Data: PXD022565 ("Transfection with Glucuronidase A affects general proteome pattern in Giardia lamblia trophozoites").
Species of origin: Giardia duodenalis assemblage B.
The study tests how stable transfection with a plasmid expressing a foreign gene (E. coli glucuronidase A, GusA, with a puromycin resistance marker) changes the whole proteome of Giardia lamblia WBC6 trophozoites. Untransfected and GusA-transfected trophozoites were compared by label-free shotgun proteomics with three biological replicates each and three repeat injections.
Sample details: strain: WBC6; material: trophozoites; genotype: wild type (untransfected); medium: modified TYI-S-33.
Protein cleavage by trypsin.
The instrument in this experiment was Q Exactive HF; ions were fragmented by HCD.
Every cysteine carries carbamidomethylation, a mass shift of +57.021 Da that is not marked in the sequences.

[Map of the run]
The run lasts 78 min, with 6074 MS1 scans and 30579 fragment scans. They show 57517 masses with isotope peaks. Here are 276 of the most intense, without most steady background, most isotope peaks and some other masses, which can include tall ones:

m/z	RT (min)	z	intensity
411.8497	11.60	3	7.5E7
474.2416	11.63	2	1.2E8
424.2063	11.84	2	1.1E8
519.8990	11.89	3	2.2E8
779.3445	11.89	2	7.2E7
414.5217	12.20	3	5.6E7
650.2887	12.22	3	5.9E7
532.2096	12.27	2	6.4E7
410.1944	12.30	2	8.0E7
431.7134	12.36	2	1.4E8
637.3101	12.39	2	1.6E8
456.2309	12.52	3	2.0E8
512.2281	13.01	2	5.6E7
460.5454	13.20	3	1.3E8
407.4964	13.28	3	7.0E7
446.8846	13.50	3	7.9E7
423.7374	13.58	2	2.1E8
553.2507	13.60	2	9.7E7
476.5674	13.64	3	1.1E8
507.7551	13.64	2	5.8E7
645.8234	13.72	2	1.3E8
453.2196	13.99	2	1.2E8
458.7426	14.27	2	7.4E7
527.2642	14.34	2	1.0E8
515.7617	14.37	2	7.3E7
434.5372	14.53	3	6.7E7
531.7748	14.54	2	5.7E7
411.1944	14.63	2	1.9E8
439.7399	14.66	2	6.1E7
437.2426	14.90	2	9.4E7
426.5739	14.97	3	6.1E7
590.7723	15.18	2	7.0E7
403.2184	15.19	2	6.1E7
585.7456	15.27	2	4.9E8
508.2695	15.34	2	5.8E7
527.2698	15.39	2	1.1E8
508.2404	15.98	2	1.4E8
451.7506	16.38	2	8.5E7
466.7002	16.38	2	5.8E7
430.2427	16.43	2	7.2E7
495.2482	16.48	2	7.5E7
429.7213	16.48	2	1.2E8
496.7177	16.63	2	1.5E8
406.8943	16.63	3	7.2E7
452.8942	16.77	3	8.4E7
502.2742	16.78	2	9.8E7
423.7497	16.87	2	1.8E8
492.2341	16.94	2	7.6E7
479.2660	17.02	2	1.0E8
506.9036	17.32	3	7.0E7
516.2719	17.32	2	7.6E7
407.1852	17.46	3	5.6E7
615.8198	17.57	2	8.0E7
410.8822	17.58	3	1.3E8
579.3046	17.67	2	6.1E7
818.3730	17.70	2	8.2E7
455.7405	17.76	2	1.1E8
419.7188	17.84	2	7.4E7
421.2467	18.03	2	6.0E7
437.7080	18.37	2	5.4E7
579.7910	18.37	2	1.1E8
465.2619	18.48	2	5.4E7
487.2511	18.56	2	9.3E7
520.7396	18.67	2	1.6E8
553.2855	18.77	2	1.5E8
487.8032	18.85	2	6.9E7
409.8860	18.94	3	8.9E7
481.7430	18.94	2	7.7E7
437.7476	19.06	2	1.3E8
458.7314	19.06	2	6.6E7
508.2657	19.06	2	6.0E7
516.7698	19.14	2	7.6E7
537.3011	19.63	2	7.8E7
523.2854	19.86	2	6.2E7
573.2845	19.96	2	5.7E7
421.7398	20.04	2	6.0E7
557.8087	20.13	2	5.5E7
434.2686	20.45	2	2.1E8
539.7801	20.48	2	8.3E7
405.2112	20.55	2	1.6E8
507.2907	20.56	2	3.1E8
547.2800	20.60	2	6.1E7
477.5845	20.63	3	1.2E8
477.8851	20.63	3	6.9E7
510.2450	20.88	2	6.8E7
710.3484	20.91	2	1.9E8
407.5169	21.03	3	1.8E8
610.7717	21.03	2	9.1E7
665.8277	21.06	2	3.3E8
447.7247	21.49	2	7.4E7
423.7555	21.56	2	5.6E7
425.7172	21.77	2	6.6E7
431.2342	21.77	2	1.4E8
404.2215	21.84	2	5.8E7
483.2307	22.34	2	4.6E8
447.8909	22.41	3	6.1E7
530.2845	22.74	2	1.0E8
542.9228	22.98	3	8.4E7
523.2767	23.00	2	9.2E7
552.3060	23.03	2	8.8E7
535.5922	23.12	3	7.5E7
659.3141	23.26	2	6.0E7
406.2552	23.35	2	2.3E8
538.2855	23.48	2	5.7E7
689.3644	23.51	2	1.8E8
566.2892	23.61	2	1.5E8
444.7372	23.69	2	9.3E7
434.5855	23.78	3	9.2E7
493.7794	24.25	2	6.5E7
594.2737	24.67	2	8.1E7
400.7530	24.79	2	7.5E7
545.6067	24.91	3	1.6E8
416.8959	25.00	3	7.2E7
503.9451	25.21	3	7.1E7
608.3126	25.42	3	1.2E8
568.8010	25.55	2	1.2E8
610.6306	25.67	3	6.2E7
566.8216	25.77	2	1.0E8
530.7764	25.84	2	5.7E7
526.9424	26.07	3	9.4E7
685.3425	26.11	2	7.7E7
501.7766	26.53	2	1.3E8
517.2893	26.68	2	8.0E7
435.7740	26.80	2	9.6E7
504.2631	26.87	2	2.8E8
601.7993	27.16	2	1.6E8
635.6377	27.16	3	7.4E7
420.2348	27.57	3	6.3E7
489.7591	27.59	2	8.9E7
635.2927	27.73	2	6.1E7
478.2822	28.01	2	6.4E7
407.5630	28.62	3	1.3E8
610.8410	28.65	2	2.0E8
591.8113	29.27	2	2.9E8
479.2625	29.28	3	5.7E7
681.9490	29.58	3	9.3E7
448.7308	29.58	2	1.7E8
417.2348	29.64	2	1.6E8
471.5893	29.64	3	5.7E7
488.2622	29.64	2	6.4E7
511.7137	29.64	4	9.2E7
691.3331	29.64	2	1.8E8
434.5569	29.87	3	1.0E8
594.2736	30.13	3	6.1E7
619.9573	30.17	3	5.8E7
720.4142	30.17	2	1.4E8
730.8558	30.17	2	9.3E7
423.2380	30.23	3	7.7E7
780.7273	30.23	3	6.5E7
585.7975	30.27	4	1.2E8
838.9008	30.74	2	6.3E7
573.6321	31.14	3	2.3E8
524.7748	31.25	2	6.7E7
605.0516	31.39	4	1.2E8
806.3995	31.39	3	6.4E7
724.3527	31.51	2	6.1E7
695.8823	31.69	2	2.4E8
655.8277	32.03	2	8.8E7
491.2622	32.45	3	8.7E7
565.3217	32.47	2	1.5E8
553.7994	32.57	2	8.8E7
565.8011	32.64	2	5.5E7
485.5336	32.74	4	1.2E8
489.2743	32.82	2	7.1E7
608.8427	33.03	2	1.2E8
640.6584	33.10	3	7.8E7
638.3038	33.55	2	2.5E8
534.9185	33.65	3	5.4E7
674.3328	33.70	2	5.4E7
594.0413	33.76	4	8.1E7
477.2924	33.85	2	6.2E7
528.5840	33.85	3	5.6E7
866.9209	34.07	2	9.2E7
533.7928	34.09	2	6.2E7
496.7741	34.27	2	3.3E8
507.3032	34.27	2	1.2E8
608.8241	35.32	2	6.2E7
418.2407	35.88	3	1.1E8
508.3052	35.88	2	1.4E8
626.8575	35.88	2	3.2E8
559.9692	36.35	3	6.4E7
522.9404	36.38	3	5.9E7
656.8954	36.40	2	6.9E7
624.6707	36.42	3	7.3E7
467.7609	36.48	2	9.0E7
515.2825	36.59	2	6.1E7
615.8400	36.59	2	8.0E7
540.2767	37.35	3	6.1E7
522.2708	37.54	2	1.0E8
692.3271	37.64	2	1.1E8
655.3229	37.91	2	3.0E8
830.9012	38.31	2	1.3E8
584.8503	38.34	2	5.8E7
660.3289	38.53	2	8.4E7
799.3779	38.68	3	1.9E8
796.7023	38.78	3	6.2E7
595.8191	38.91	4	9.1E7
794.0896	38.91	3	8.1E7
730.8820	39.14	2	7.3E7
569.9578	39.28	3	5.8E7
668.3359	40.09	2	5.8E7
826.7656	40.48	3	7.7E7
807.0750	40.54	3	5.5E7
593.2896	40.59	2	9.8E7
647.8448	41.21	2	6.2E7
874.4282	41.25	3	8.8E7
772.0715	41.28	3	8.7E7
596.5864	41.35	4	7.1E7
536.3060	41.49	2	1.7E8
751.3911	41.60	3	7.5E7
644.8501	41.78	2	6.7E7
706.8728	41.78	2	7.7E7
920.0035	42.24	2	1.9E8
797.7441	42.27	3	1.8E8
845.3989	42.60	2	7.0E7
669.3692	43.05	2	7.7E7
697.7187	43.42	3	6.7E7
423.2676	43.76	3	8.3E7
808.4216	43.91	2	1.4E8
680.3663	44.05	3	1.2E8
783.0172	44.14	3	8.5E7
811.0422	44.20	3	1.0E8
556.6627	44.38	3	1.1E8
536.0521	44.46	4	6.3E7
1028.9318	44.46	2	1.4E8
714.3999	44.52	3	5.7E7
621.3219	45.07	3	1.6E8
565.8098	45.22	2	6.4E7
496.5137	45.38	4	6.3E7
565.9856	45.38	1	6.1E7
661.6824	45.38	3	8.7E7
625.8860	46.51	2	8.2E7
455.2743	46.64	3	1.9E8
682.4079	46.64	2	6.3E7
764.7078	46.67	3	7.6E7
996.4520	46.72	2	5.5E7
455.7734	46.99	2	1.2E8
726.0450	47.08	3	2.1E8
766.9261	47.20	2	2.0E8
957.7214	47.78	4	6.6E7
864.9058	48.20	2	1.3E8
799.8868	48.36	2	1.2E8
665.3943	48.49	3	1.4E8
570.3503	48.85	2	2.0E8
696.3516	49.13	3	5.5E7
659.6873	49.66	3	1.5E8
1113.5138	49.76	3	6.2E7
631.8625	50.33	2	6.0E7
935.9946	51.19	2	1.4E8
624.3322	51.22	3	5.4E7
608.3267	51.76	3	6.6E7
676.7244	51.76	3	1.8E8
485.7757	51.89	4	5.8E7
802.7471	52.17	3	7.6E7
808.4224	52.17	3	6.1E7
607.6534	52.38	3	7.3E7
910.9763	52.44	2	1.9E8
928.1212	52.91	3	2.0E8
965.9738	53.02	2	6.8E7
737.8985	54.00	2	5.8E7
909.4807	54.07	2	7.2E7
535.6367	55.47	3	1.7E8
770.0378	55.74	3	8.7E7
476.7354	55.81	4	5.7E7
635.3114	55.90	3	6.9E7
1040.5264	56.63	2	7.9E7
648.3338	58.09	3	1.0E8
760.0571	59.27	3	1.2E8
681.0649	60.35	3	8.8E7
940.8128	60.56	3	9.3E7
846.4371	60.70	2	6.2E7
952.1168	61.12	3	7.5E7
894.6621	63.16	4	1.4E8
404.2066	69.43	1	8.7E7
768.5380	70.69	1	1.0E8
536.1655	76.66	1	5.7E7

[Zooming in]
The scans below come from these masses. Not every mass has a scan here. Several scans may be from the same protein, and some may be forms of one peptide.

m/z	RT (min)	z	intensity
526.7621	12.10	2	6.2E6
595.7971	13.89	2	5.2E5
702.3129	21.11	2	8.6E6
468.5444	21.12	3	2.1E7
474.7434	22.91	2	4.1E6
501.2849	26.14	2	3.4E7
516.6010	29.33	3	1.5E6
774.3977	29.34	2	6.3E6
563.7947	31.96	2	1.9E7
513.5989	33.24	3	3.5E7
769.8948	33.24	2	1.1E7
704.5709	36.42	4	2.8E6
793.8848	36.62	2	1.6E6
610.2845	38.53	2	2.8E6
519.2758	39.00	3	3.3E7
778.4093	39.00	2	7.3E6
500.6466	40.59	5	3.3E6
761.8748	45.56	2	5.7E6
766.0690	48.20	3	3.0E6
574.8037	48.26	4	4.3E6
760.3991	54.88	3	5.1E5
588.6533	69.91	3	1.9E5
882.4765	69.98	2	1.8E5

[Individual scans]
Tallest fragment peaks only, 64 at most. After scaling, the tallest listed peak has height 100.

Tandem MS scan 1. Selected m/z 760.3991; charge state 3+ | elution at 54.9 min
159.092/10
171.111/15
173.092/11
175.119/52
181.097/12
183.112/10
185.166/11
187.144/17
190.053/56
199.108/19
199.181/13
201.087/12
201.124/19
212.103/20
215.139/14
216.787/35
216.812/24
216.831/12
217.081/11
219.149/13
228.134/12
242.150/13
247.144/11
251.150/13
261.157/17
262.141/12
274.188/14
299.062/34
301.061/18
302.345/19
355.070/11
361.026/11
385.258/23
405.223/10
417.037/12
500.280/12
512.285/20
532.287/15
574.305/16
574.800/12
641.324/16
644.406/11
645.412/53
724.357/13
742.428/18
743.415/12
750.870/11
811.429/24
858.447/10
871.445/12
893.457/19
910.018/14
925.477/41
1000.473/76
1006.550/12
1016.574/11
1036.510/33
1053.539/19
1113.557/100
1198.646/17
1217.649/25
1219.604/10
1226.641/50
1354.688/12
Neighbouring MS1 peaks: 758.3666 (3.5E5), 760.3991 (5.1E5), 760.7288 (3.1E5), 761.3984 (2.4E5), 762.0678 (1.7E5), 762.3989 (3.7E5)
Candidate: [-17.0265]-QVDLERFELIQNGIEHLDK
Est. probability: 90%
Protein: SF-assemblin/beta giardin family protein (QR46_2237, A0A132NUM7)
Assigned peaks:
- b9+, 1113.557
- b8+, 1000.473
- b10+, 1226.641
- y8+, 925.477
- y9-NH3+, 1036.510
- y7+, 811.429
- y4+, 512.285
- y9+, 1053.539
- a10+, 1198.646
- y5+, 641.324
- b6+, 724.357
- y2+, 262.141
- y10-H2O++, 574.800
- b7+, 871.445
- b11+, 1354.688
- a2+, 183.112

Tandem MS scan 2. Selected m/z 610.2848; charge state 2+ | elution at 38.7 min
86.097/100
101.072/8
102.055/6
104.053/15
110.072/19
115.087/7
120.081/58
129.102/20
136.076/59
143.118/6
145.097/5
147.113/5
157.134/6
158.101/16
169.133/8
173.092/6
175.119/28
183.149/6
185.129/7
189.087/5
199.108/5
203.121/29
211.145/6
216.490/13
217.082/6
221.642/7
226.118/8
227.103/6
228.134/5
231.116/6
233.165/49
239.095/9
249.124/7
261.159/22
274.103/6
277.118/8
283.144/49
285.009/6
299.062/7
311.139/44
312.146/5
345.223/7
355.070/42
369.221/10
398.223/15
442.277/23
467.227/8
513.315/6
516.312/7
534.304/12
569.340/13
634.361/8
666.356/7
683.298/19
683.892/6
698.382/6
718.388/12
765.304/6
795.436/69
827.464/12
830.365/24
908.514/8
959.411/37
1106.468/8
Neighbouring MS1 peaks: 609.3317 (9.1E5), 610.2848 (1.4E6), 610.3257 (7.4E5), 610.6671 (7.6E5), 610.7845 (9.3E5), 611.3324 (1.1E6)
Candidate: LFEFSEYER
Est. probability: 99%
Assigned peaks:
- imm. L/I, 86.097
- imm. Y, 136.076
- imm. F, 120.081
- a2+, 233.165
- y7+, 959.411
- y1+, 175.119
- y6+, 830.365
- b2+, 261.159
- y5+, 683.298
- y8+, 1106.468
- y3+, 467.227
- imm. E, 102.055

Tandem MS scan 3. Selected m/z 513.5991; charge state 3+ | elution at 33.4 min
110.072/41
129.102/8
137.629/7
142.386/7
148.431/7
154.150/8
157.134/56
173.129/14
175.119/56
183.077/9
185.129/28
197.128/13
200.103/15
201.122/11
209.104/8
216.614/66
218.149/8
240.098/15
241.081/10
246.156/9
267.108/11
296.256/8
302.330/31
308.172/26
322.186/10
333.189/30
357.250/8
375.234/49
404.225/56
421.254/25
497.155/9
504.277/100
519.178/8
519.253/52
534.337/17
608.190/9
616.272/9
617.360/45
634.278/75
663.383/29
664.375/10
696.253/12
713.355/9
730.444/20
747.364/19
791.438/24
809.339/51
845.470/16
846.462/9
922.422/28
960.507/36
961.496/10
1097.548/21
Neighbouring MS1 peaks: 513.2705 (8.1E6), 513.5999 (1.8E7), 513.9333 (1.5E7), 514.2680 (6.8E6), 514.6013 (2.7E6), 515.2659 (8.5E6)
Candidate: IAQEHDDLLESIR
Est. probability: 99%
Protein: SF-assemblin/beta giardin family protein (QR46_2237, A0A132NUM7)
Assigned peaks:
- y4+, 504.277
- a2+, 157.134
- y1+, 175.119
- b7+, 809.339
- y3+, 375.234
- y5+, 617.360
- imm. H, 110.072
- y8+, 960.507
- b2+, 185.129
- b8+, 922.422
- y9+, 1097.548
- y6+, 730.444
- y7+, 845.470
- internal AQ, 200.103
- internal SI-CO, 173.129
- internal SI, 201.122
- internal EH, 267.108
- y12++, 713.355

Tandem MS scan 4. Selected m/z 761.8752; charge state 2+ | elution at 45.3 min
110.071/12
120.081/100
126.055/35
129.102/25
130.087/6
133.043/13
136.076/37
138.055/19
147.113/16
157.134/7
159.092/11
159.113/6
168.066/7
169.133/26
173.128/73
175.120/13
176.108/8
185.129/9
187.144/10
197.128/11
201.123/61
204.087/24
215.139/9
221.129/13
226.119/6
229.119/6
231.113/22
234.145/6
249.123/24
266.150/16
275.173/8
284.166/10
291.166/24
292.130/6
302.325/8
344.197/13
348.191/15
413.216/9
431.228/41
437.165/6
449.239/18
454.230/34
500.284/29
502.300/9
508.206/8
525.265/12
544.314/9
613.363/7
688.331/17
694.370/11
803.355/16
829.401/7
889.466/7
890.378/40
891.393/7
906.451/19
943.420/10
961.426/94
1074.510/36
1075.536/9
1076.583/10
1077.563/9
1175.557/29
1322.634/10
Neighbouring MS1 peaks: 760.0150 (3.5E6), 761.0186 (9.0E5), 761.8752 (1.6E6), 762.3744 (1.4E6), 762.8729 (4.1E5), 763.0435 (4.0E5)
Candidate: SLFTIASDYAYGSK
Est. probability: 99%
Assigned peaks:
- imm. F, 120.081
- y9+, 961.426
- a2+, 173.128
- b2+, 201.123
- b4-H2O+, 431.228
- imm. Y, 136.076
- y10+, 1074.510
- y4+, 454.230
- y11+, 1175.557
- y1-H2O+, 129.102
- y3+, 291.166
- internal FT, 249.123
- internal FT-H2O, 231.113
- b4+, 449.239
- y6+, 688.331
- y1+, 147.113
- y7+, 803.355
- b3+, 348.191
- internal FT-CO, 221.129
- y5+, 525.265
- internal TI-H2O, 197.128
- y9-H2O+, 943.420
- internal TI-CO, 187.144
- y12+, 1322.634
- internal TI, 215.139
- internal IA, 185.129
- b5-H2O+, 544.314
- internal IA-CO, 157.134
- y1-NH3+, 130.087
- internal AYG, 292.130
- internal ASDY, 437.165
- y2+, 234.145

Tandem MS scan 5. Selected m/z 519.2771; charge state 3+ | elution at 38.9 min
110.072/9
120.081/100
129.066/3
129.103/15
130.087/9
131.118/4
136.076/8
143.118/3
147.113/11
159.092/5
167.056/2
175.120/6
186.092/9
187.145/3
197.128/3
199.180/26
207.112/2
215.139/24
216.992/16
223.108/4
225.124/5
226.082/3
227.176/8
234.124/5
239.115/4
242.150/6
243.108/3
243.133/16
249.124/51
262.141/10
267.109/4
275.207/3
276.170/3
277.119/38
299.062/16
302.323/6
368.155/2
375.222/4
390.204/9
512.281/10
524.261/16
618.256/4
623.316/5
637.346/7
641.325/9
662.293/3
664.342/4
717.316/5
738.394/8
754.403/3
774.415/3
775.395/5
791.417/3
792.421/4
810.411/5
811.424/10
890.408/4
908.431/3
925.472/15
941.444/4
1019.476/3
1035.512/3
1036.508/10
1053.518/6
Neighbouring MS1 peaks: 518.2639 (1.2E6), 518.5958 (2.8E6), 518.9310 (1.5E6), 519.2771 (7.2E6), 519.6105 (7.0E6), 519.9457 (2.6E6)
Relative to scan 1, the neutral mass is about 723.37 Da lighter. Shared peaks include that scan's y2+, y4+, y5+, y7+, y8+ and y9+.
Candidate: FELIQNGIEHLDK
Est. probability: 99%
Protein: SF-assemblin/beta giardin family protein (QR46_2237, A0A132NUM7)
Assigned peaks:
- imm. F, 120.081
- a2+, 249.124
- b2+, 277.119
- internal LI-CO, 199.180
- internal EL-CO, 215.139
- internal EL, 243.133
- y8+, 925.472
- y1-H2O+, 129.103
- y1+, 147.113
- y7+, 811.424
- y2+, 262.141
- y4+, 512.281
- y9-NH3+, 1036.508
- b3+, 390.204
- y5+, 641.325
- y1-NH3+, 130.087
- imm. H, 110.072
- internal LI, 227.176
- internal IQ, 242.150
- y9+, 1053.518
- y5-H2O+, 623.316
- internal EL-H2O, 225.124
- y3+, 375.222
- internal EH-CO, 239.115
- internal EH, 267.109
- y8-NH3+, 908.431
- y6+, 754.403
- internal QN, 243.108
- y9-H2O+, 1035.512

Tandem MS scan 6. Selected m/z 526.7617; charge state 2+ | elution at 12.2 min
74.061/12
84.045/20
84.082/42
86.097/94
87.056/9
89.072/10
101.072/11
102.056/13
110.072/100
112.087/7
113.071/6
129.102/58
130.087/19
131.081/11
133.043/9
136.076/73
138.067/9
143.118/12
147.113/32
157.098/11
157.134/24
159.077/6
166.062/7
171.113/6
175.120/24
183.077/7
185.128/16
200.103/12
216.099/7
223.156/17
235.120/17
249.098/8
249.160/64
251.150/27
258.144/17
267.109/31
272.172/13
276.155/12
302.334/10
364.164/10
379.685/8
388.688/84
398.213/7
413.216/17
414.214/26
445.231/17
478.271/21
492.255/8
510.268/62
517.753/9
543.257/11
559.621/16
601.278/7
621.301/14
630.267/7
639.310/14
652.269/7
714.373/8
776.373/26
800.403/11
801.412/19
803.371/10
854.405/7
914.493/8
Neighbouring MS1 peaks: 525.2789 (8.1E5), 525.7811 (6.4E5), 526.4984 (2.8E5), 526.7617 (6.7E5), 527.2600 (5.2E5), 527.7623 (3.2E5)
Candidate: YLHEPHEK
Est. probability: 99%
Protein: Kinase/ NEK / Serine/threonine protein kinase (QR46_3483, A0A132NR97)
Assigned peaks:
- imm. H, 110.072
- imm. L/I, 86.097
- y6++, 388.688
- imm. Y, 136.076
- a2+, 249.160
- y4+, 510.268
- y1-H2O+, 129.102
- imm. K-NH3, 84.082
- y1+, 147.113
- internal HE, 267.109
- internal LH, 251.150
- b3+, 414.214
- y6+, 776.373
- imm. E-H2O, 84.045
- y1-NH3+, 130.087
- internal PH, 235.120
- internal LH-CO, 223.156
- y2-H2O+, 258.144
- y7++, 445.231
- y3+, 413.216
- y5-H2O+, 621.301
- y5+, 639.310
- imm. E, 102.056
- y2+, 276.155
- b4+, 543.257
- internal HEP, 364.164
- precursor-H2O++, 517.753
- y4-H2O+, 492.255
- y6-H2O++, 379.685
- internal HE-H2O, 249.098

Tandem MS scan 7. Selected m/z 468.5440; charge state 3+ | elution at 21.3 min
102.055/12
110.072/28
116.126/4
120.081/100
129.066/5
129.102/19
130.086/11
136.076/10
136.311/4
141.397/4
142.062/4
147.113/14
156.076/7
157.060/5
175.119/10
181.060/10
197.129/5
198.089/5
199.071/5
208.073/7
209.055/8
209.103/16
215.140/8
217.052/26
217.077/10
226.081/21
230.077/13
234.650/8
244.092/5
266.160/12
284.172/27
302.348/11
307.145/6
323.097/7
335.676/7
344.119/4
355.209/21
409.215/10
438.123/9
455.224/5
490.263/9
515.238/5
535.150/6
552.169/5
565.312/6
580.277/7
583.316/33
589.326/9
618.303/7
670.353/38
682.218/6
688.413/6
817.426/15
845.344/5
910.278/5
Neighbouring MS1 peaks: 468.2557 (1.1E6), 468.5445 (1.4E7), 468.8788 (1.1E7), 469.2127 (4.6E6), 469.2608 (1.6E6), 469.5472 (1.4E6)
Candidate: ENNDNFSDLAHK
Est. probability: 99%
Protein: SF-assemblin/beta giardin family protein (QR46_2237, A0A132NUM7)
Assigned peaks:
- imm. F, 120.081
- y6+, 670.353
- y5+, 583.316
- imm. H, 110.072
- y2+, 284.172
- y3+, 355.209
- b2-H2O+, 226.081
- y1-H2O+, 129.102
- internal AH, 209.103
- y7+, 817.426
- y1+, 147.113
- internal ND, 230.077
- a1+, 102.055
- y2-H2O+, 266.160
- y1-NH3+, 130.086
- y7++, 409.215
- y4++, 234.650
- y6++, 335.676
- y5-H2O+, 565.312
- y9-NH3++, 515.238
- b2+, 244.092
- internal NND, 344.119

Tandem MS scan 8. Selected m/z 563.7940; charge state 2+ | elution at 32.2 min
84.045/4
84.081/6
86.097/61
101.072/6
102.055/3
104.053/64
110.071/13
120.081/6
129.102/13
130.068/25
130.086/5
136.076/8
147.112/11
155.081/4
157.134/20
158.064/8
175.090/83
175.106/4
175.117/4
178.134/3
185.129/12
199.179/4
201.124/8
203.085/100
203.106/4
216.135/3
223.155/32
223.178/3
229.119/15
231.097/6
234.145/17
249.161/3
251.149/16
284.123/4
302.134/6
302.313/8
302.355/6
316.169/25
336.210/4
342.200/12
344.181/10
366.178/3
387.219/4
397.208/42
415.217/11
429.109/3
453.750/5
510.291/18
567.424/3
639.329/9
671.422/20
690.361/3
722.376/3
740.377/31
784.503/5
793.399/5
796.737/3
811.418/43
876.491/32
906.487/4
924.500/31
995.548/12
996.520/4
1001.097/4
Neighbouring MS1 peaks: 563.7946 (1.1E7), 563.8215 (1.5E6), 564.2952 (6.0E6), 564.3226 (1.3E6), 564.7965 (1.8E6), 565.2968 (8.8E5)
Candidate: MALATEIYSK
Est. probability: 99%
Protein: SF-assemblin/beta giardin family protein (QR46_2237, A0A132NUM7)
Assigned peaks:
- b2+, 203.085
- a2+, 175.090
- imm. M, 104.053
- imm. L/I, 86.097
- y7+, 811.418
- y3+, 397.208
- y8+, 924.500
- y6+, 740.377
- b3+, 316.169
- internal AL-CO, 157.134
- y4+, 510.291
- y2+, 234.145
- y1-H2O+, 129.102
- internal AL, 185.129
- y1+, 147.112
- internal LATE, 415.217
- internal TEI, 344.181
- y5+, 639.329
- imm. Y, 136.076
- imm. K-NH3, 84.081
- internal ATE, 302.134
- internal TE, 231.097
- y1-NH3+, 130.086
- y8-H2O++, 453.750
- internal ATE-H2O, 284.123
- imm. E-H2O, 84.045
- y8-H2O+, 906.487
- y2-H2O+, 216.135
- imm. E, 102.055
- y6-H2O+, 722.376

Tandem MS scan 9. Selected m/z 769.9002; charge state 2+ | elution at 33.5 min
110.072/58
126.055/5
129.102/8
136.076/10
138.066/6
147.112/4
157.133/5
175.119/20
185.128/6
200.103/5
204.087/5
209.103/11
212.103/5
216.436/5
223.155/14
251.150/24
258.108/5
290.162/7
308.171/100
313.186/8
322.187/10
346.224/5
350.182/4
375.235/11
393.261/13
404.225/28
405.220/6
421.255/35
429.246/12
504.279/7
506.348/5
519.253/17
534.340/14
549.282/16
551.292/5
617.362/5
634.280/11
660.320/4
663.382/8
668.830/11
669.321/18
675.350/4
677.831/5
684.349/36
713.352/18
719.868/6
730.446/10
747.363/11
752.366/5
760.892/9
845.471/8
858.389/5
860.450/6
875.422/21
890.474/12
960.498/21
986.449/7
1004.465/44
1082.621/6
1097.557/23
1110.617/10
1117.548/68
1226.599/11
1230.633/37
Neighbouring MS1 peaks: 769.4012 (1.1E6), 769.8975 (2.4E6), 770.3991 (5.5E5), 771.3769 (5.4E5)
Same neutral mass as scan 3, in a different charge state and at about the same time. Shared peaks include that scan's y3+, y4+, y5+, y6+, y7+, y8+, y9+ and y12++.
Candidate: IAQEHDDLLESIR
Est. probability: 90%
Protein: SF-assemblin/beta giardin family protein (QR46_2237, A0A132NUM7)
Assigned peaks:
- imm. H, 110.072
- y9+, 1097.557
- y8+, 960.498
- y1+, 175.119
- y11-NH3++, 669.321
- y12++, 713.352
- y9++, 549.282
- y10+, 1226.599
- y11-H2O++, 668.830
- y3+, 375.235
- y6+, 730.446
- precursor-H2O++, 760.892
- b3+, 313.186
- y7+, 845.471
- y4+, 504.279
- b2+, 185.128
- y11++, 677.831
- a2+, 157.133
- y5+, 617.362
Apparently also in the isolation window: VAHLLEQLDDASAR, 2+, precursor 769.40. Ions: b3+ 308.171, y4+ 404.225, b4+ 421.255, y5+ 519.253, b5+ 534.340, y6+ 634.280, b6+ 663.382, y7+ 747.363, y8+ 875.422, y9+ 1004.465, y10+ 1117.548, y11+ 1230.633

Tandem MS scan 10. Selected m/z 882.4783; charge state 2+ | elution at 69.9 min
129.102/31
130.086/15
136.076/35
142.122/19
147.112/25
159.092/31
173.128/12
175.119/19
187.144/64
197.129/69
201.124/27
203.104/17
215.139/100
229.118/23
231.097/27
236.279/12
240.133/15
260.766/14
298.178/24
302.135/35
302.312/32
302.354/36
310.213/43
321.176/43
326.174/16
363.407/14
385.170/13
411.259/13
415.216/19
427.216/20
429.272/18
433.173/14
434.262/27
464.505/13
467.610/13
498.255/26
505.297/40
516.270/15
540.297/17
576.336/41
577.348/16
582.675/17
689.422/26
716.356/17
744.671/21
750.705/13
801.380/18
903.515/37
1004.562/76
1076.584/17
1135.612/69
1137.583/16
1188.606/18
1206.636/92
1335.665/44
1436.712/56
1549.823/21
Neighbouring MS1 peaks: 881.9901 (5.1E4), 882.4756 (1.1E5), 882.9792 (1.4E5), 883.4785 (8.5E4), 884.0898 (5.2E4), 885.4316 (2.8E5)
Candidate: ITLTEAMTDVLAALSSK
Est. probability: 99%
Assigned peaks:
- b2+, 215.139
- y12+, 1206.636
- y10+, 1004.562
- y11+, 1135.612
- b2-H2O+, 197.129
- a2+, 187.144
- y14+, 1436.712
- y13+, 1335.665
- b3-H2O+, 310.213
- y3+, 321.176
- y6+, 576.336
- y5+, 505.297
- y9+, 903.515
- internal TEA, 302.135
- y1-H2O+, 129.102
- y4+, 434.262
- internal TE, 231.097
- internal LS, 201.124
- y7+, 689.422
- y1+, 147.112
- y15+, 1549.823
- internal LTEA, 415.216
- b11+, 1188.606
- b4+, 429.272
- b5-H2O+, 540.297
- internal TE-CO, 203.104
- y1-NH3+, 130.086
- internal TEAM, 433.173
- b4-H2O+, 411.259
- internal LS-CO, 173.128

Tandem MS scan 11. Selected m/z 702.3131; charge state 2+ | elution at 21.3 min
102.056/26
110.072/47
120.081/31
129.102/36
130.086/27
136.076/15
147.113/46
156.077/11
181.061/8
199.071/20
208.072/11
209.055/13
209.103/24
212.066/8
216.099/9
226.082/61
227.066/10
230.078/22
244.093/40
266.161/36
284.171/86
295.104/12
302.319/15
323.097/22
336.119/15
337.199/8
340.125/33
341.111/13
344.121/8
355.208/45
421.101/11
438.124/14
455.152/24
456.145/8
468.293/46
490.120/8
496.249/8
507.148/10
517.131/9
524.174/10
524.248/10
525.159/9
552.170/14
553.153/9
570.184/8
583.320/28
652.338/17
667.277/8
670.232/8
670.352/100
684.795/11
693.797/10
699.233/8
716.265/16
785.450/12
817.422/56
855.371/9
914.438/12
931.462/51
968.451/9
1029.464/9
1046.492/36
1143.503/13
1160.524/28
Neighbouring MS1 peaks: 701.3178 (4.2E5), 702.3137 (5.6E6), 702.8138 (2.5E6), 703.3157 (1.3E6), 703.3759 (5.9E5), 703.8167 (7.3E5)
The same neutral mass as scan 7, in a different charge state and at about the same time. Shared peaks include that scan's b2+, y1+, y2+, y3+, y5+, y6+ and y7+.
Candidate: ENNDNFSDLAHK
Est. probability: 99%
Protein: SF-assemblin/beta giardin family protein (QR46_2237, A0A132NUM7)
Assigned peaks:
- y6+, 670.352
- y2+, 284.171
- b2-H2O+, 226.082
- y7+, 817.422
- y8+, 931.462
- imm. H, 110.072
- y4+, 468.293
- y1+, 147.113
- y3+, 355.208
- b2+, 244.093
- y2-H2O+, 266.161
- y9+, 1046.492
- y1-H2O+, 129.102
- b3-H2O+, 340.125
- imm. F, 120.081
- y10+, 1160.524
- y5+, 583.320
- y1-NH3+, 130.086
- a1+, 102.056
- b4-H2O+, 455.152
- internal AH, 209.103
- internal ND, 230.078
- y6-H2O+, 652.338
- b6-H2O+, 716.265
- b3-NH3+, 341.111
- y10-NH3+, 1143.503
- y8-NH3+, 914.438
- b2-NH3+, 227.066
- precursor-NH3++, 693.797
- a2+, 216.099
- y9-NH3+, 1029.464
- b5-NH3+, 570.184
- internal NND, 344.121
- y3-H2O+, 337.199

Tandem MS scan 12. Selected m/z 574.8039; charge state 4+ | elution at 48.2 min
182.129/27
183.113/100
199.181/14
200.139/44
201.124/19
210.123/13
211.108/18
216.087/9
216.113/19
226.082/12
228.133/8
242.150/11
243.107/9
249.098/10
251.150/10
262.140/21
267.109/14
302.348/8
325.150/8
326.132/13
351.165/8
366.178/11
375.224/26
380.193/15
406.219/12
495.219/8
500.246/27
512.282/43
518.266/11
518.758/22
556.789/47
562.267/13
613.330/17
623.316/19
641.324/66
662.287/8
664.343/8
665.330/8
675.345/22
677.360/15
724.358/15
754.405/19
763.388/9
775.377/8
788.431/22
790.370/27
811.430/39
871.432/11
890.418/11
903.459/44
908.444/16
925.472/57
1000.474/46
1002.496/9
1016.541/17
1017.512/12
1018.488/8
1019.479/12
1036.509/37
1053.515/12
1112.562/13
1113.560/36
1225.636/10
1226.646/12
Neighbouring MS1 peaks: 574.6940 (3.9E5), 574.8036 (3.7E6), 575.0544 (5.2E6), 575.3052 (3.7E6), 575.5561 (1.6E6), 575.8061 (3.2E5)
Relative to scan 1, the neutral mass is about 17.01 Da heavier. The peaks in common include scan 1's y2+, y4+, y5+, y7+ and y8+.
Candidate: QVDLERFELIQNGIEHLDK
Est. probability: 99%
Protein: SF-assemblin/beta giardin family protein (QR46_2237, A0A132NUM7)
Assigned peaks:
- y5+, 641.324
- y8+, 925.472
- b9-H2O++, 556.789
- b8-NH3+, 1000.474
- a2+, 200.139
- y4+, 512.282
- y7+, 811.430
- y9-NH3+, 1036.509
- b9-NH3+, 1113.560
- b8-H2O++, 500.246
- y3+, 375.224
- y9-NH3++, 518.758
- y2+, 262.140
- y6+, 754.405
- y5-H2O+, 623.316
- b2-NH3+, 211.108
- b10-H2O++, 613.330
- y8-NH3+, 908.444
- b6-NH3+, 724.358
- internal IEH, 380.193
- b11-H2O++, 677.360
- internal EH, 267.109
- b3-NH3+, 326.132
- b9-H2O+, 1112.562
- b2-H2O+, 210.123
- b10-NH3+, 1226.646
- y7++, 406.219
- y9-H2O++, 518.266
- b7-NH3+, 871.432
- internal HLD, 366.178
- internal IQ, 242.150
- internal HL, 251.150
- internal EH-H2O, 249.098
- internal QN, 243.107
- b13-NH3++, 763.388
- b2+, 228.133
- b3-H2O+, 325.150
- internal EHLD, 495.219

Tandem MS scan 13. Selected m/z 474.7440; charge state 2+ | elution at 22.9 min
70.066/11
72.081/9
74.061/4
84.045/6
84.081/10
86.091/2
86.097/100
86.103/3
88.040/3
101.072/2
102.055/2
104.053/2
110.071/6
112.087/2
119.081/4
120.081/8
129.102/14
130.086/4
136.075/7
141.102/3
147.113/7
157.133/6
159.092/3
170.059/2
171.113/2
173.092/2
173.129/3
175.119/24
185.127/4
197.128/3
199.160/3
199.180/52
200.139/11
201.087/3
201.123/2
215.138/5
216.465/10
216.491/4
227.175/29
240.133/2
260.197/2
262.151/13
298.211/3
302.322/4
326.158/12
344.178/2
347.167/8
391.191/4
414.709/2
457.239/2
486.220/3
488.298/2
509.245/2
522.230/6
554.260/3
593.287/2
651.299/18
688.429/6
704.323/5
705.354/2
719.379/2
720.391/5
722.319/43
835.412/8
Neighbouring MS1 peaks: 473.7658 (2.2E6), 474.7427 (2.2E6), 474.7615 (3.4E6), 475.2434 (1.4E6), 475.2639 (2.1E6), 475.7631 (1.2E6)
Candidate: LLAEMESR
Est. probability: 99%
Assigned peaks:
- imm. L/I, 86.097
- a2+, 199.180
- y6+, 722.319
- b2+, 227.175
- y1+, 175.119
- y2+, 262.151
- y7+, 835.412
- internal LA-CO, 157.133
- y4+, 522.230
- imm. E-H2O, 84.045
- internal LA, 185.127
- y3+, 391.191
- internal AE, 201.087
- b3+, 298.211
- internal AE-CO, 173.092
- imm. E, 102.055
- imm. R-NH3, 112.087
- imm. M, 104.053

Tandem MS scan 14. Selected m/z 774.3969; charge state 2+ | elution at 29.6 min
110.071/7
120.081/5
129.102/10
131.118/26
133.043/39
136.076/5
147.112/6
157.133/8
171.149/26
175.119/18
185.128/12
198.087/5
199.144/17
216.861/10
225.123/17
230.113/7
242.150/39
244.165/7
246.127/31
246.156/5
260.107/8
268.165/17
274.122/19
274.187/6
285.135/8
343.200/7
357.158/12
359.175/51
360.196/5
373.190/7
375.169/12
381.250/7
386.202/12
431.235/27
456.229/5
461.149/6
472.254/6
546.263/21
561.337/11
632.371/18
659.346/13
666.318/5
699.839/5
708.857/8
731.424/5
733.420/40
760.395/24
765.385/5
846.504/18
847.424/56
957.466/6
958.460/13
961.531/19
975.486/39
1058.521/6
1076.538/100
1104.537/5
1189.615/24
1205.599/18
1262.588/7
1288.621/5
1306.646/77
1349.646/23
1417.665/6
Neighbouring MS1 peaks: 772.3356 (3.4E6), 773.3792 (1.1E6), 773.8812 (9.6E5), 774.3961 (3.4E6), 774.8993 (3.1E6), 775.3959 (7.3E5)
Candidate: VVCLTQSTIDANAR
Est. probability: 99%
Assigned peaks:
- y10+, 1076.538
- y8+, 847.424
- b3+, 359.175
- imm. C(cam), 133.043
- y9+, 975.486
- internal CL-CO, 246.127
- y4+, 431.235
- a2+, 171.149
- y11+, 1189.615
- y7+, 760.395
- y12+, 1349.646
- y5+, 546.263
- internal CL, 274.122
- y1+, 175.119
- b2+, 199.144
- y9-NH3+, 958.460
- y6+, 659.346
- internal CLT, 375.169
- internal CLT-H2O, 357.158
- internal VC, 260.107
- internal LTQ, 343.200
- internal TQ, 230.113
- internal VCL, 373.190
- b4+, 472.254
- y10-H2O+, 1058.521
- y9-H2O+, 957.466
- y12-H2O++, 666.318
- y3+, 360.196
- y2+, 246.156
- precursor-H2O++, 765.385

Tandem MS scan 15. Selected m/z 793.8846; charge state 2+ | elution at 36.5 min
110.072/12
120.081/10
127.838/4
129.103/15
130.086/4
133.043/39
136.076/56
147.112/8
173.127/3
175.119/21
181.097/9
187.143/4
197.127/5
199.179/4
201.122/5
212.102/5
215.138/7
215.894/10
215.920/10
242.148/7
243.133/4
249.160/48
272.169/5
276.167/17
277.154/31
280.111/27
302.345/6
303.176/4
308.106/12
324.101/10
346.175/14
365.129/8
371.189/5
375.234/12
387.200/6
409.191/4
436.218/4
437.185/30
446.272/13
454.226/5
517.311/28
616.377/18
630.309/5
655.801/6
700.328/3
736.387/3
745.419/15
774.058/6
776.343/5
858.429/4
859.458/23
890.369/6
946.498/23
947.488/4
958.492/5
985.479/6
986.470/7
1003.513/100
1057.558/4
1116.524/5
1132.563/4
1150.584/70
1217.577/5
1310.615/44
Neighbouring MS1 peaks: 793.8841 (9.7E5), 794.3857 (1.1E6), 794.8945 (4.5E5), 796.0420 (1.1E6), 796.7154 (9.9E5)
Candidate: IYCFGSNEVAAVTR
Est. probability: 99%
Assigned peaks:
- y10+, 1003.513
- y11+, 1150.584
- imm. Y, 136.076
- a2+, 249.160
- y12+, 1310.615
- imm. C(cam), 133.043
- b2+, 277.154
- b3+, 437.185
- y5+, 517.311
- internal CF-CO, 280.111
- y8+, 859.458
- y9+, 946.498
- y1+, 175.119
- y6+, 616.377
- y2+, 276.167
- y7+, 745.419
- y4+, 446.272
- internal CF, 308.106
- y3+, 375.234
- imm. F, 120.081
- internal YC, 324.101
- internal CFG, 365.129
- internal VAA, 242.148
- y12++, 655.801
- internal VT, 201.122
- a3+, 409.191
- y11-H2O+, 1132.563
- internal VT-CO, 173.127

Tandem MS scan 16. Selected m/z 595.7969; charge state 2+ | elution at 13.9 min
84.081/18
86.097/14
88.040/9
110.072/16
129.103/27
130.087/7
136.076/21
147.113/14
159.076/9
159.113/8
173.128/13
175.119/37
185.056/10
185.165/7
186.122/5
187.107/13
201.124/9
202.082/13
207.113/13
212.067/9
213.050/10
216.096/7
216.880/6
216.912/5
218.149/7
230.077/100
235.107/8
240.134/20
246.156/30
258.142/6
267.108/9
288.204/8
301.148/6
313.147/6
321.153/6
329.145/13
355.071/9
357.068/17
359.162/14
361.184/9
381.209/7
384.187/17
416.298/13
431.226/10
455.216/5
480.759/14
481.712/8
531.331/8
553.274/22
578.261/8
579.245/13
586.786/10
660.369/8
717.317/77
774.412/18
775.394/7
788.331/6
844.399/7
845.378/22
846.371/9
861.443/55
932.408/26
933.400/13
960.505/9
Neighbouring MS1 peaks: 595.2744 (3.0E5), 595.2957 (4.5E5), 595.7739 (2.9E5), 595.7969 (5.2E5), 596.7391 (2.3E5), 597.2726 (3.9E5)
Candidate: unidentified

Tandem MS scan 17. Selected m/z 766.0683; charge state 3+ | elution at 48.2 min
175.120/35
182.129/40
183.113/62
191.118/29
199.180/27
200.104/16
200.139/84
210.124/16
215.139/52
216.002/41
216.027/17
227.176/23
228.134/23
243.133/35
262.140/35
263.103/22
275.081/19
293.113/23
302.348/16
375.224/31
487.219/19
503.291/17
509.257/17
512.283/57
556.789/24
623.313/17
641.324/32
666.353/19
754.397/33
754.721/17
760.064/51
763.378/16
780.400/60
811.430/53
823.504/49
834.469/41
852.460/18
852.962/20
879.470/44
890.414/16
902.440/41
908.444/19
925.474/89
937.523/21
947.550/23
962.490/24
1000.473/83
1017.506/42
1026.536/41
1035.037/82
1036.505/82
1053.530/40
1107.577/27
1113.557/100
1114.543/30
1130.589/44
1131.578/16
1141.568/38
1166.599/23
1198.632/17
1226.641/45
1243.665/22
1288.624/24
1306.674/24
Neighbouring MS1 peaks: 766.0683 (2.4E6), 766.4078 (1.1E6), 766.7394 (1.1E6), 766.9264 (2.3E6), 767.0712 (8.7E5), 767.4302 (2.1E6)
Same neutral mass as scan 12, in a different charge state and at about the same time. Shared peaks include that scan's b2+, y2+, y3+, y4+, y5+, y7+ and y8+.
Candidate: QVDLERFELIQNGIEHLDK
Est. probability: 99%
Protein: SF-assemblin/beta giardin family protein (QR46_2237, A0A132NUM7)
Assigned peaks:
- b9-NH3+, 1113.557
- y8+, 925.474
- a2+, 200.139
- b8-NH3+, 1000.473
- y9-NH3+, 1036.505
- y17++, 1035.037
- y4+, 512.283
- y7+, 811.430
- internal LE-CO, 215.139
- precursor-H2O+++, 760.064
- b10-NH3+, 1226.641
- b9+, 1130.589
- b8+, 1017.506
- y17-NH3++, 1026.536
- y9+, 1053.530
- internal LE, 243.133
- y2+, 262.140
- y5+, 641.324
- y3+, 375.224
- b9-H2O++, 556.789
- b2+, 228.134
- y10+, 1166.599
- b10+, 1243.665
- y8-NH3+, 908.444
- b8++, 509.257
- y5-H2O+, 623.313
- b13-NH3++, 763.378
- b2-H2O+, 210.124
Apparently also in the isolation window: LIAQCISSITASLR, 2+, precursor 766.93. Ions: y1+ 175.120, b2+ 227.176, y8+ 834.469, y9+ 947.550, y10+ 1107.577, y12+ 1306.674

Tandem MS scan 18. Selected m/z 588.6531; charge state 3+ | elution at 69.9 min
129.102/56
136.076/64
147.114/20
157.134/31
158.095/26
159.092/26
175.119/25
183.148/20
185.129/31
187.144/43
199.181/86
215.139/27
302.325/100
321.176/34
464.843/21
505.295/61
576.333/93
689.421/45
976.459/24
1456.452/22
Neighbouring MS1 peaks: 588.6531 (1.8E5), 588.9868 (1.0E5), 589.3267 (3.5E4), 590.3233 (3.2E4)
The same neutral mass as scan 10, at another charge and at about the same time. The peaks in common include that scan's b2+, y1+, y3+, y5+, y6+ and y7+.
Candidate: ITLTEAMTDVLAALSSK
Est. probability: 90%
Assigned peaks:
- y6+, 576.333
- y5+, 505.295
- y1-H2O+, 129.102
- y7+, 689.421
- a2+, 187.144
- y3+, 321.176
- internal LA-CO, 157.134
- internal LA, 185.129
- b2+, 215.139
- b9+, 976.459
- y1+, 147.114

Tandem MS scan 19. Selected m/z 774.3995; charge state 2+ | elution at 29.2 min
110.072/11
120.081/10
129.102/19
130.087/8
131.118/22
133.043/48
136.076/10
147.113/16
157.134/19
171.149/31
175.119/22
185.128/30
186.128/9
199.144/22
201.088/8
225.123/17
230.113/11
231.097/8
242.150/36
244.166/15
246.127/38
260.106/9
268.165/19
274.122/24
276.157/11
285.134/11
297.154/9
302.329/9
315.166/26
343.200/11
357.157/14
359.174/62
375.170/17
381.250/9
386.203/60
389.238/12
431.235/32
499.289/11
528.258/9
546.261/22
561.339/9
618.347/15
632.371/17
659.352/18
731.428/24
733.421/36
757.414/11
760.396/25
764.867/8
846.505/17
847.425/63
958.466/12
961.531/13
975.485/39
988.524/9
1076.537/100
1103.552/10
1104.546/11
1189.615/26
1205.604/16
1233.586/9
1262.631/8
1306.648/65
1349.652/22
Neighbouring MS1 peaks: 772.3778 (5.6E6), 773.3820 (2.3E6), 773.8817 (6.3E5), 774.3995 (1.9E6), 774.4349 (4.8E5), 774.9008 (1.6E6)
The same precursor as scan 14 and at about the same time. Recurring here: that scan's y5+, y6+, y7+, y8+, y9+, y10+, y11+ and y12+.
Candidate: VVCLTQSTIDANAR
Est. probability: 99%
Assigned peaks:
- y10+, 1076.537
- y8+, 847.425
- b3+, 359.174
- imm. C(cam), 133.043
- y9+, 975.485
- y4+, 431.235
- a2+, 171.149
- y11+, 1189.615
- y7+, 760.396
- y5+, 546.261
- y12+, 1349.652
- b2+, 199.144
- y1+, 175.119
- y6+, 659.352
- internal CLT, 375.170
- internal CLT-H2O, 357.157
- y9-NH3+, 958.466
- internal LTQ, 343.200
- y5-H2O+, 528.258

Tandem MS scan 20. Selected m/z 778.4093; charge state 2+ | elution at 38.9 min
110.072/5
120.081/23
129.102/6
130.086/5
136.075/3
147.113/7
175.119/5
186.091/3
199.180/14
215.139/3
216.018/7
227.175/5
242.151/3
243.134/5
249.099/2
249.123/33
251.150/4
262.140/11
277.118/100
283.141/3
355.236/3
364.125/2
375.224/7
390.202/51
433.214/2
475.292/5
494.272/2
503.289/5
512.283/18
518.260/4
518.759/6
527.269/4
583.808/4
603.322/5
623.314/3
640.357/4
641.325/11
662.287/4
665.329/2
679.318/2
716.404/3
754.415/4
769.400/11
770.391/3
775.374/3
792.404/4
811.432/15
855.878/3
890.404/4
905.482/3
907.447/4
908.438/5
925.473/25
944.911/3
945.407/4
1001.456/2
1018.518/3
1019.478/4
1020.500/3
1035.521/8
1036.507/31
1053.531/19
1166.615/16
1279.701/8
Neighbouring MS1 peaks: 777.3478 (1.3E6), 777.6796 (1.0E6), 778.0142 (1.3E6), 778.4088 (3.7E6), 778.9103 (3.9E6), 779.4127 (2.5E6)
Same neutral mass as scan 5, in a different charge state and at about the same time. Recurring here: that scan's y2+, y3+, y4+, y5+, y6+, y7+, y8+ and y9+.
Candidate: FELIQNGIEHLDK
Est. probability: 99%
Protein: SF-assemblin/beta giardin family protein (QR46_2237, A0A132NUM7)
Assigned peaks:
- b2+, 277.118
- b3+, 390.202
- a2+, 249.123
- y9-NH3+, 1036.507
- y8+, 925.473
- imm. F, 120.081
- y9+, 1053.531
- y4+, 512.283
- y10+, 1166.615
- y7+, 811.432
- internal LI-CO, 199.180
- y2+, 262.140
- y5+, 641.325
- precursor-H2O++, 769.400
- y11+, 1279.701
- y9-H2O+, 1035.521
- y1+, 147.113
- y3+, 375.224
- y1-H2O+, 129.102
- y9-NH3++, 518.759
- internal EL, 243.134
- internal LI, 227.175
- a4+, 475.292
- imm. H, 110.072
- b4+, 503.289
- y1-NH3+, 130.086
- y11++, 640.357
- internal HL, 251.150
- y9++, 527.269
- y9-H2O++, 518.260
- y10++, 583.808
- y6+, 754.415
- y5-H2O+, 623.314
- internal IQ, 242.151
- internal EL-CO, 215.139
- internal LIQ, 355.236
- y4-H2O+, 494.272

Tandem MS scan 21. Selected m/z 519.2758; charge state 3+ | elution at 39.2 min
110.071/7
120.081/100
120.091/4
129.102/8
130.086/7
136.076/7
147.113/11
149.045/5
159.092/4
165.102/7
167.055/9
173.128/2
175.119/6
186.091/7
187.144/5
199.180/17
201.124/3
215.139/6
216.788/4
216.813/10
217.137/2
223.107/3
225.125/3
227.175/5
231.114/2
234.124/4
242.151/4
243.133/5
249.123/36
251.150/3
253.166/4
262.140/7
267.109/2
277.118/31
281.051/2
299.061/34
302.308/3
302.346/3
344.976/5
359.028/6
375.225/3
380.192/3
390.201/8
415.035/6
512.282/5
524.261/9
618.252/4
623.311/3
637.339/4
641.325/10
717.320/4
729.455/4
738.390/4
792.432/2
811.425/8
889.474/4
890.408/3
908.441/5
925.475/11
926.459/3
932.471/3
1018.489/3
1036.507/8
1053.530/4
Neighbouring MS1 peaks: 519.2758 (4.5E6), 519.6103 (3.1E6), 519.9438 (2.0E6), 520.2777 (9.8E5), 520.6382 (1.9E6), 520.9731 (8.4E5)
Same neutral mass as scan 20, in a different charge state and at about the same time. Recurring here: that scan's y1+, y2+, y3+, y4+, y5+, y7+, y8+ and y9+.
Candidate: FELIQNGIEHLDK
Est. probability: 99%
Protein: SF-assemblin/beta giardin family protein (QR46_2237, A0A132NUM7)
Assigned peaks:
- imm. F, 120.081
- a2+, 249.123
- b2+, 277.118
- internal LI-CO, 199.180
- y8+, 925.475
- y1+, 147.113
- y5+, 641.325
- y9-NH3+, 1036.507
- y1-H2O+, 129.102
- y7+, 811.425
- b3+, 390.201
- imm. H, 110.071
- y1-NH3+, 130.086
- y2+, 262.140
- internal EL-CO, 215.139
- y4+, 512.282
- internal EL, 243.133
- internal LI, 227.175
- y8-NH3+, 908.441
- internal IQ, 242.151
- y9+, 1053.530
- y3+, 375.225
- internal IEH, 380.192
- y5-H2O+, 623.311
- internal EL-H2O, 225.125
- internal HL, 251.150
- internal EH, 267.109

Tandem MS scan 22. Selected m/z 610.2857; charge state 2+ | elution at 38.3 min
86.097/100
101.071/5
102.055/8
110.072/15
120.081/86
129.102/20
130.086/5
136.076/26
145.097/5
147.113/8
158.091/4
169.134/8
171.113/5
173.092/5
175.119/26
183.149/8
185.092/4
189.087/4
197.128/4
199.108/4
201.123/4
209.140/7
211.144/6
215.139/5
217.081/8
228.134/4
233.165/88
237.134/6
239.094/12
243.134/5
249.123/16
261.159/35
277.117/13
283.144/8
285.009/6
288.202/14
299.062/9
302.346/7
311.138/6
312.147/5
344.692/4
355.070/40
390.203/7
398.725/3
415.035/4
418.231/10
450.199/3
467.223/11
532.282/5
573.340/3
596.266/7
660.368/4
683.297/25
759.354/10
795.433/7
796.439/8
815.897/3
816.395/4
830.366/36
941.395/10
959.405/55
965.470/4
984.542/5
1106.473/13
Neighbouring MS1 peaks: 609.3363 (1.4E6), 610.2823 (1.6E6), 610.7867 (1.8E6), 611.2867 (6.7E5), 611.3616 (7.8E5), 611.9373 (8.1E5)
The same precursor as scan 2 and at about the same time. Recurring here: that scan's b2+, y1+, y3+, y5+, y6+, y7+ and y8+.
Candidate: LFEFSEYER
Est. probability: 99%
Assigned peaks:
- imm. L/I, 86.097
- a2+, 233.165
- imm. F, 120.081
- y7+, 959.405
- y6+, 830.366
- b2+, 261.159
- y1+, 175.119
- imm. Y, 136.076
- y5+, 683.297
- internal FE-CO, 249.123
- y8+, 1106.473
- internal FE, 277.117
- y3+, 467.223
- y7-H2O+, 941.395
- imm. E, 102.055
- internal SE, 217.081
- y4+, 596.266
- b3+, 390.203
- internal SE-CO, 189.087
- y1-NH3+, 158.091
- y3-NH3+, 450.199

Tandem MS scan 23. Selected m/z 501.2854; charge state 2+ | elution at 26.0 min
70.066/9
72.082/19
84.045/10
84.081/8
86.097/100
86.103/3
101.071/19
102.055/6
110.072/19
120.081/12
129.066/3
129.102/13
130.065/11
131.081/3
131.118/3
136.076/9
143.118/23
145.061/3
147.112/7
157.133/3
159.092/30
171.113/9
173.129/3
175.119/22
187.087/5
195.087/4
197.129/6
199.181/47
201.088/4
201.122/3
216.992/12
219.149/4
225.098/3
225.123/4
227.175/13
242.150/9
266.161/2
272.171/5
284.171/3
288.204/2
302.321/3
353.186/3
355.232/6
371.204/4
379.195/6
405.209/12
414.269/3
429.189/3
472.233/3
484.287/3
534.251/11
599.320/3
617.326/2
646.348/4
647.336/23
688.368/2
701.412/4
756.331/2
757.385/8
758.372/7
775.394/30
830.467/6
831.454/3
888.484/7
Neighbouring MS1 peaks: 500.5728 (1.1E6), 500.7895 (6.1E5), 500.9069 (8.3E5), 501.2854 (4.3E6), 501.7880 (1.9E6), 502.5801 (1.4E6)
Candidate: ILQLETER
Est. probability: 99%
Protein: SF-assemblin/beta giardin family protein (QR46_2237, A0A132NUM7)
Assigned peaks:
- imm. L/I, 86.097
- a2+, 199.181
- y6+, 775.394
- y5+, 647.336
- y1+, 175.119
- imm. Q, 101.071
- b2+, 227.175
- y3+, 405.209
- y4+, 534.251
- imm. E-H2O, 84.045
- internal LQ, 242.150
- y6-H2O+, 757.385
- y6-NH3+, 758.372
- y7+, 888.484
- b3+, 355.232
- imm. E, 102.055
- y6-H2O++, 379.195

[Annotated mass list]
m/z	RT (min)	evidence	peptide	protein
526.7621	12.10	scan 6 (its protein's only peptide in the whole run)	YLHEPHEK	Kinase/ NEK / Serine/threonine protein kinase (A0A132NR97) (rests on one peptide)
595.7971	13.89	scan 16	not assigned	-
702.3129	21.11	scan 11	ENNDNFSDLAHK	SF-assemblin/beta giardin family protein (A0A132NUM7)
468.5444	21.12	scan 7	ENNDNFSDLAHK	SF-assemblin/beta giardin family protein (A0A132NUM7)
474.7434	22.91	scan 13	LLAEMESR	-
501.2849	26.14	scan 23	ILQLETER	SF-assemblin/beta giardin family protein (A0A132NUM7)
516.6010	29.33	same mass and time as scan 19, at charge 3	VVCLTQSTIDANAR	-
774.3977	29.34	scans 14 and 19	VVCLTQSTIDANAR	-
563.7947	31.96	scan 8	MALATEIYSK	SF-assemblin/beta giardin family protein (A0A132NUM7)
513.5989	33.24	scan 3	IAQEHDDLLESIR	SF-assemblin/beta giardin family protein (A0A132NUM7)
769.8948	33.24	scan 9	IAQEHDDLLESIR	SF-assemblin/beta giardin family protein (A0A132NUM7)
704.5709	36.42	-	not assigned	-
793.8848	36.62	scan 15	IYCFGSNEVAAVTR	-
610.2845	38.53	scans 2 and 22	LFEFSEYER	-
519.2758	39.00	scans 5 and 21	FELIQNGIEHLDK	SF-assemblin/beta giardin family protein (A0A132NUM7)
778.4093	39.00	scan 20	FELIQNGIEHLDK	SF-assemblin/beta giardin family protein (A0A132NUM7)
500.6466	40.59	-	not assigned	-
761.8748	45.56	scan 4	SLFTIASDYAYGSK	-
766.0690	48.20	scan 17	QVDLERFELIQNGIEHLDK	SF-assemblin/beta giardin family protein (A0A132NUM7)
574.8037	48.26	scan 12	QVDLERFELIQNGIEHLDK	SF-assemblin/beta giardin family protein (A0A132NUM7)
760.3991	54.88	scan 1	[-17.0265]-QVDLERFELIQNGIEHLDK	SF-assemblin/beta giardin family protein (A0A132NUM7)
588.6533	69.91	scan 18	ITLTEAMTDVLAALSSK	-
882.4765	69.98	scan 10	ITLTEAMTDVLAALSSK	-

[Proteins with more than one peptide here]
- Scans 1, 3, 5, 7, 8, 9, 11, 12, 17, 20, 21 and 23: 6 peptides of SF-assemblin/beta giardin family protein (QR46_2237, A0A132NUM7). These scans cover residues 42-68, 101-112, 120-132 and 157-166 of its 199 residues.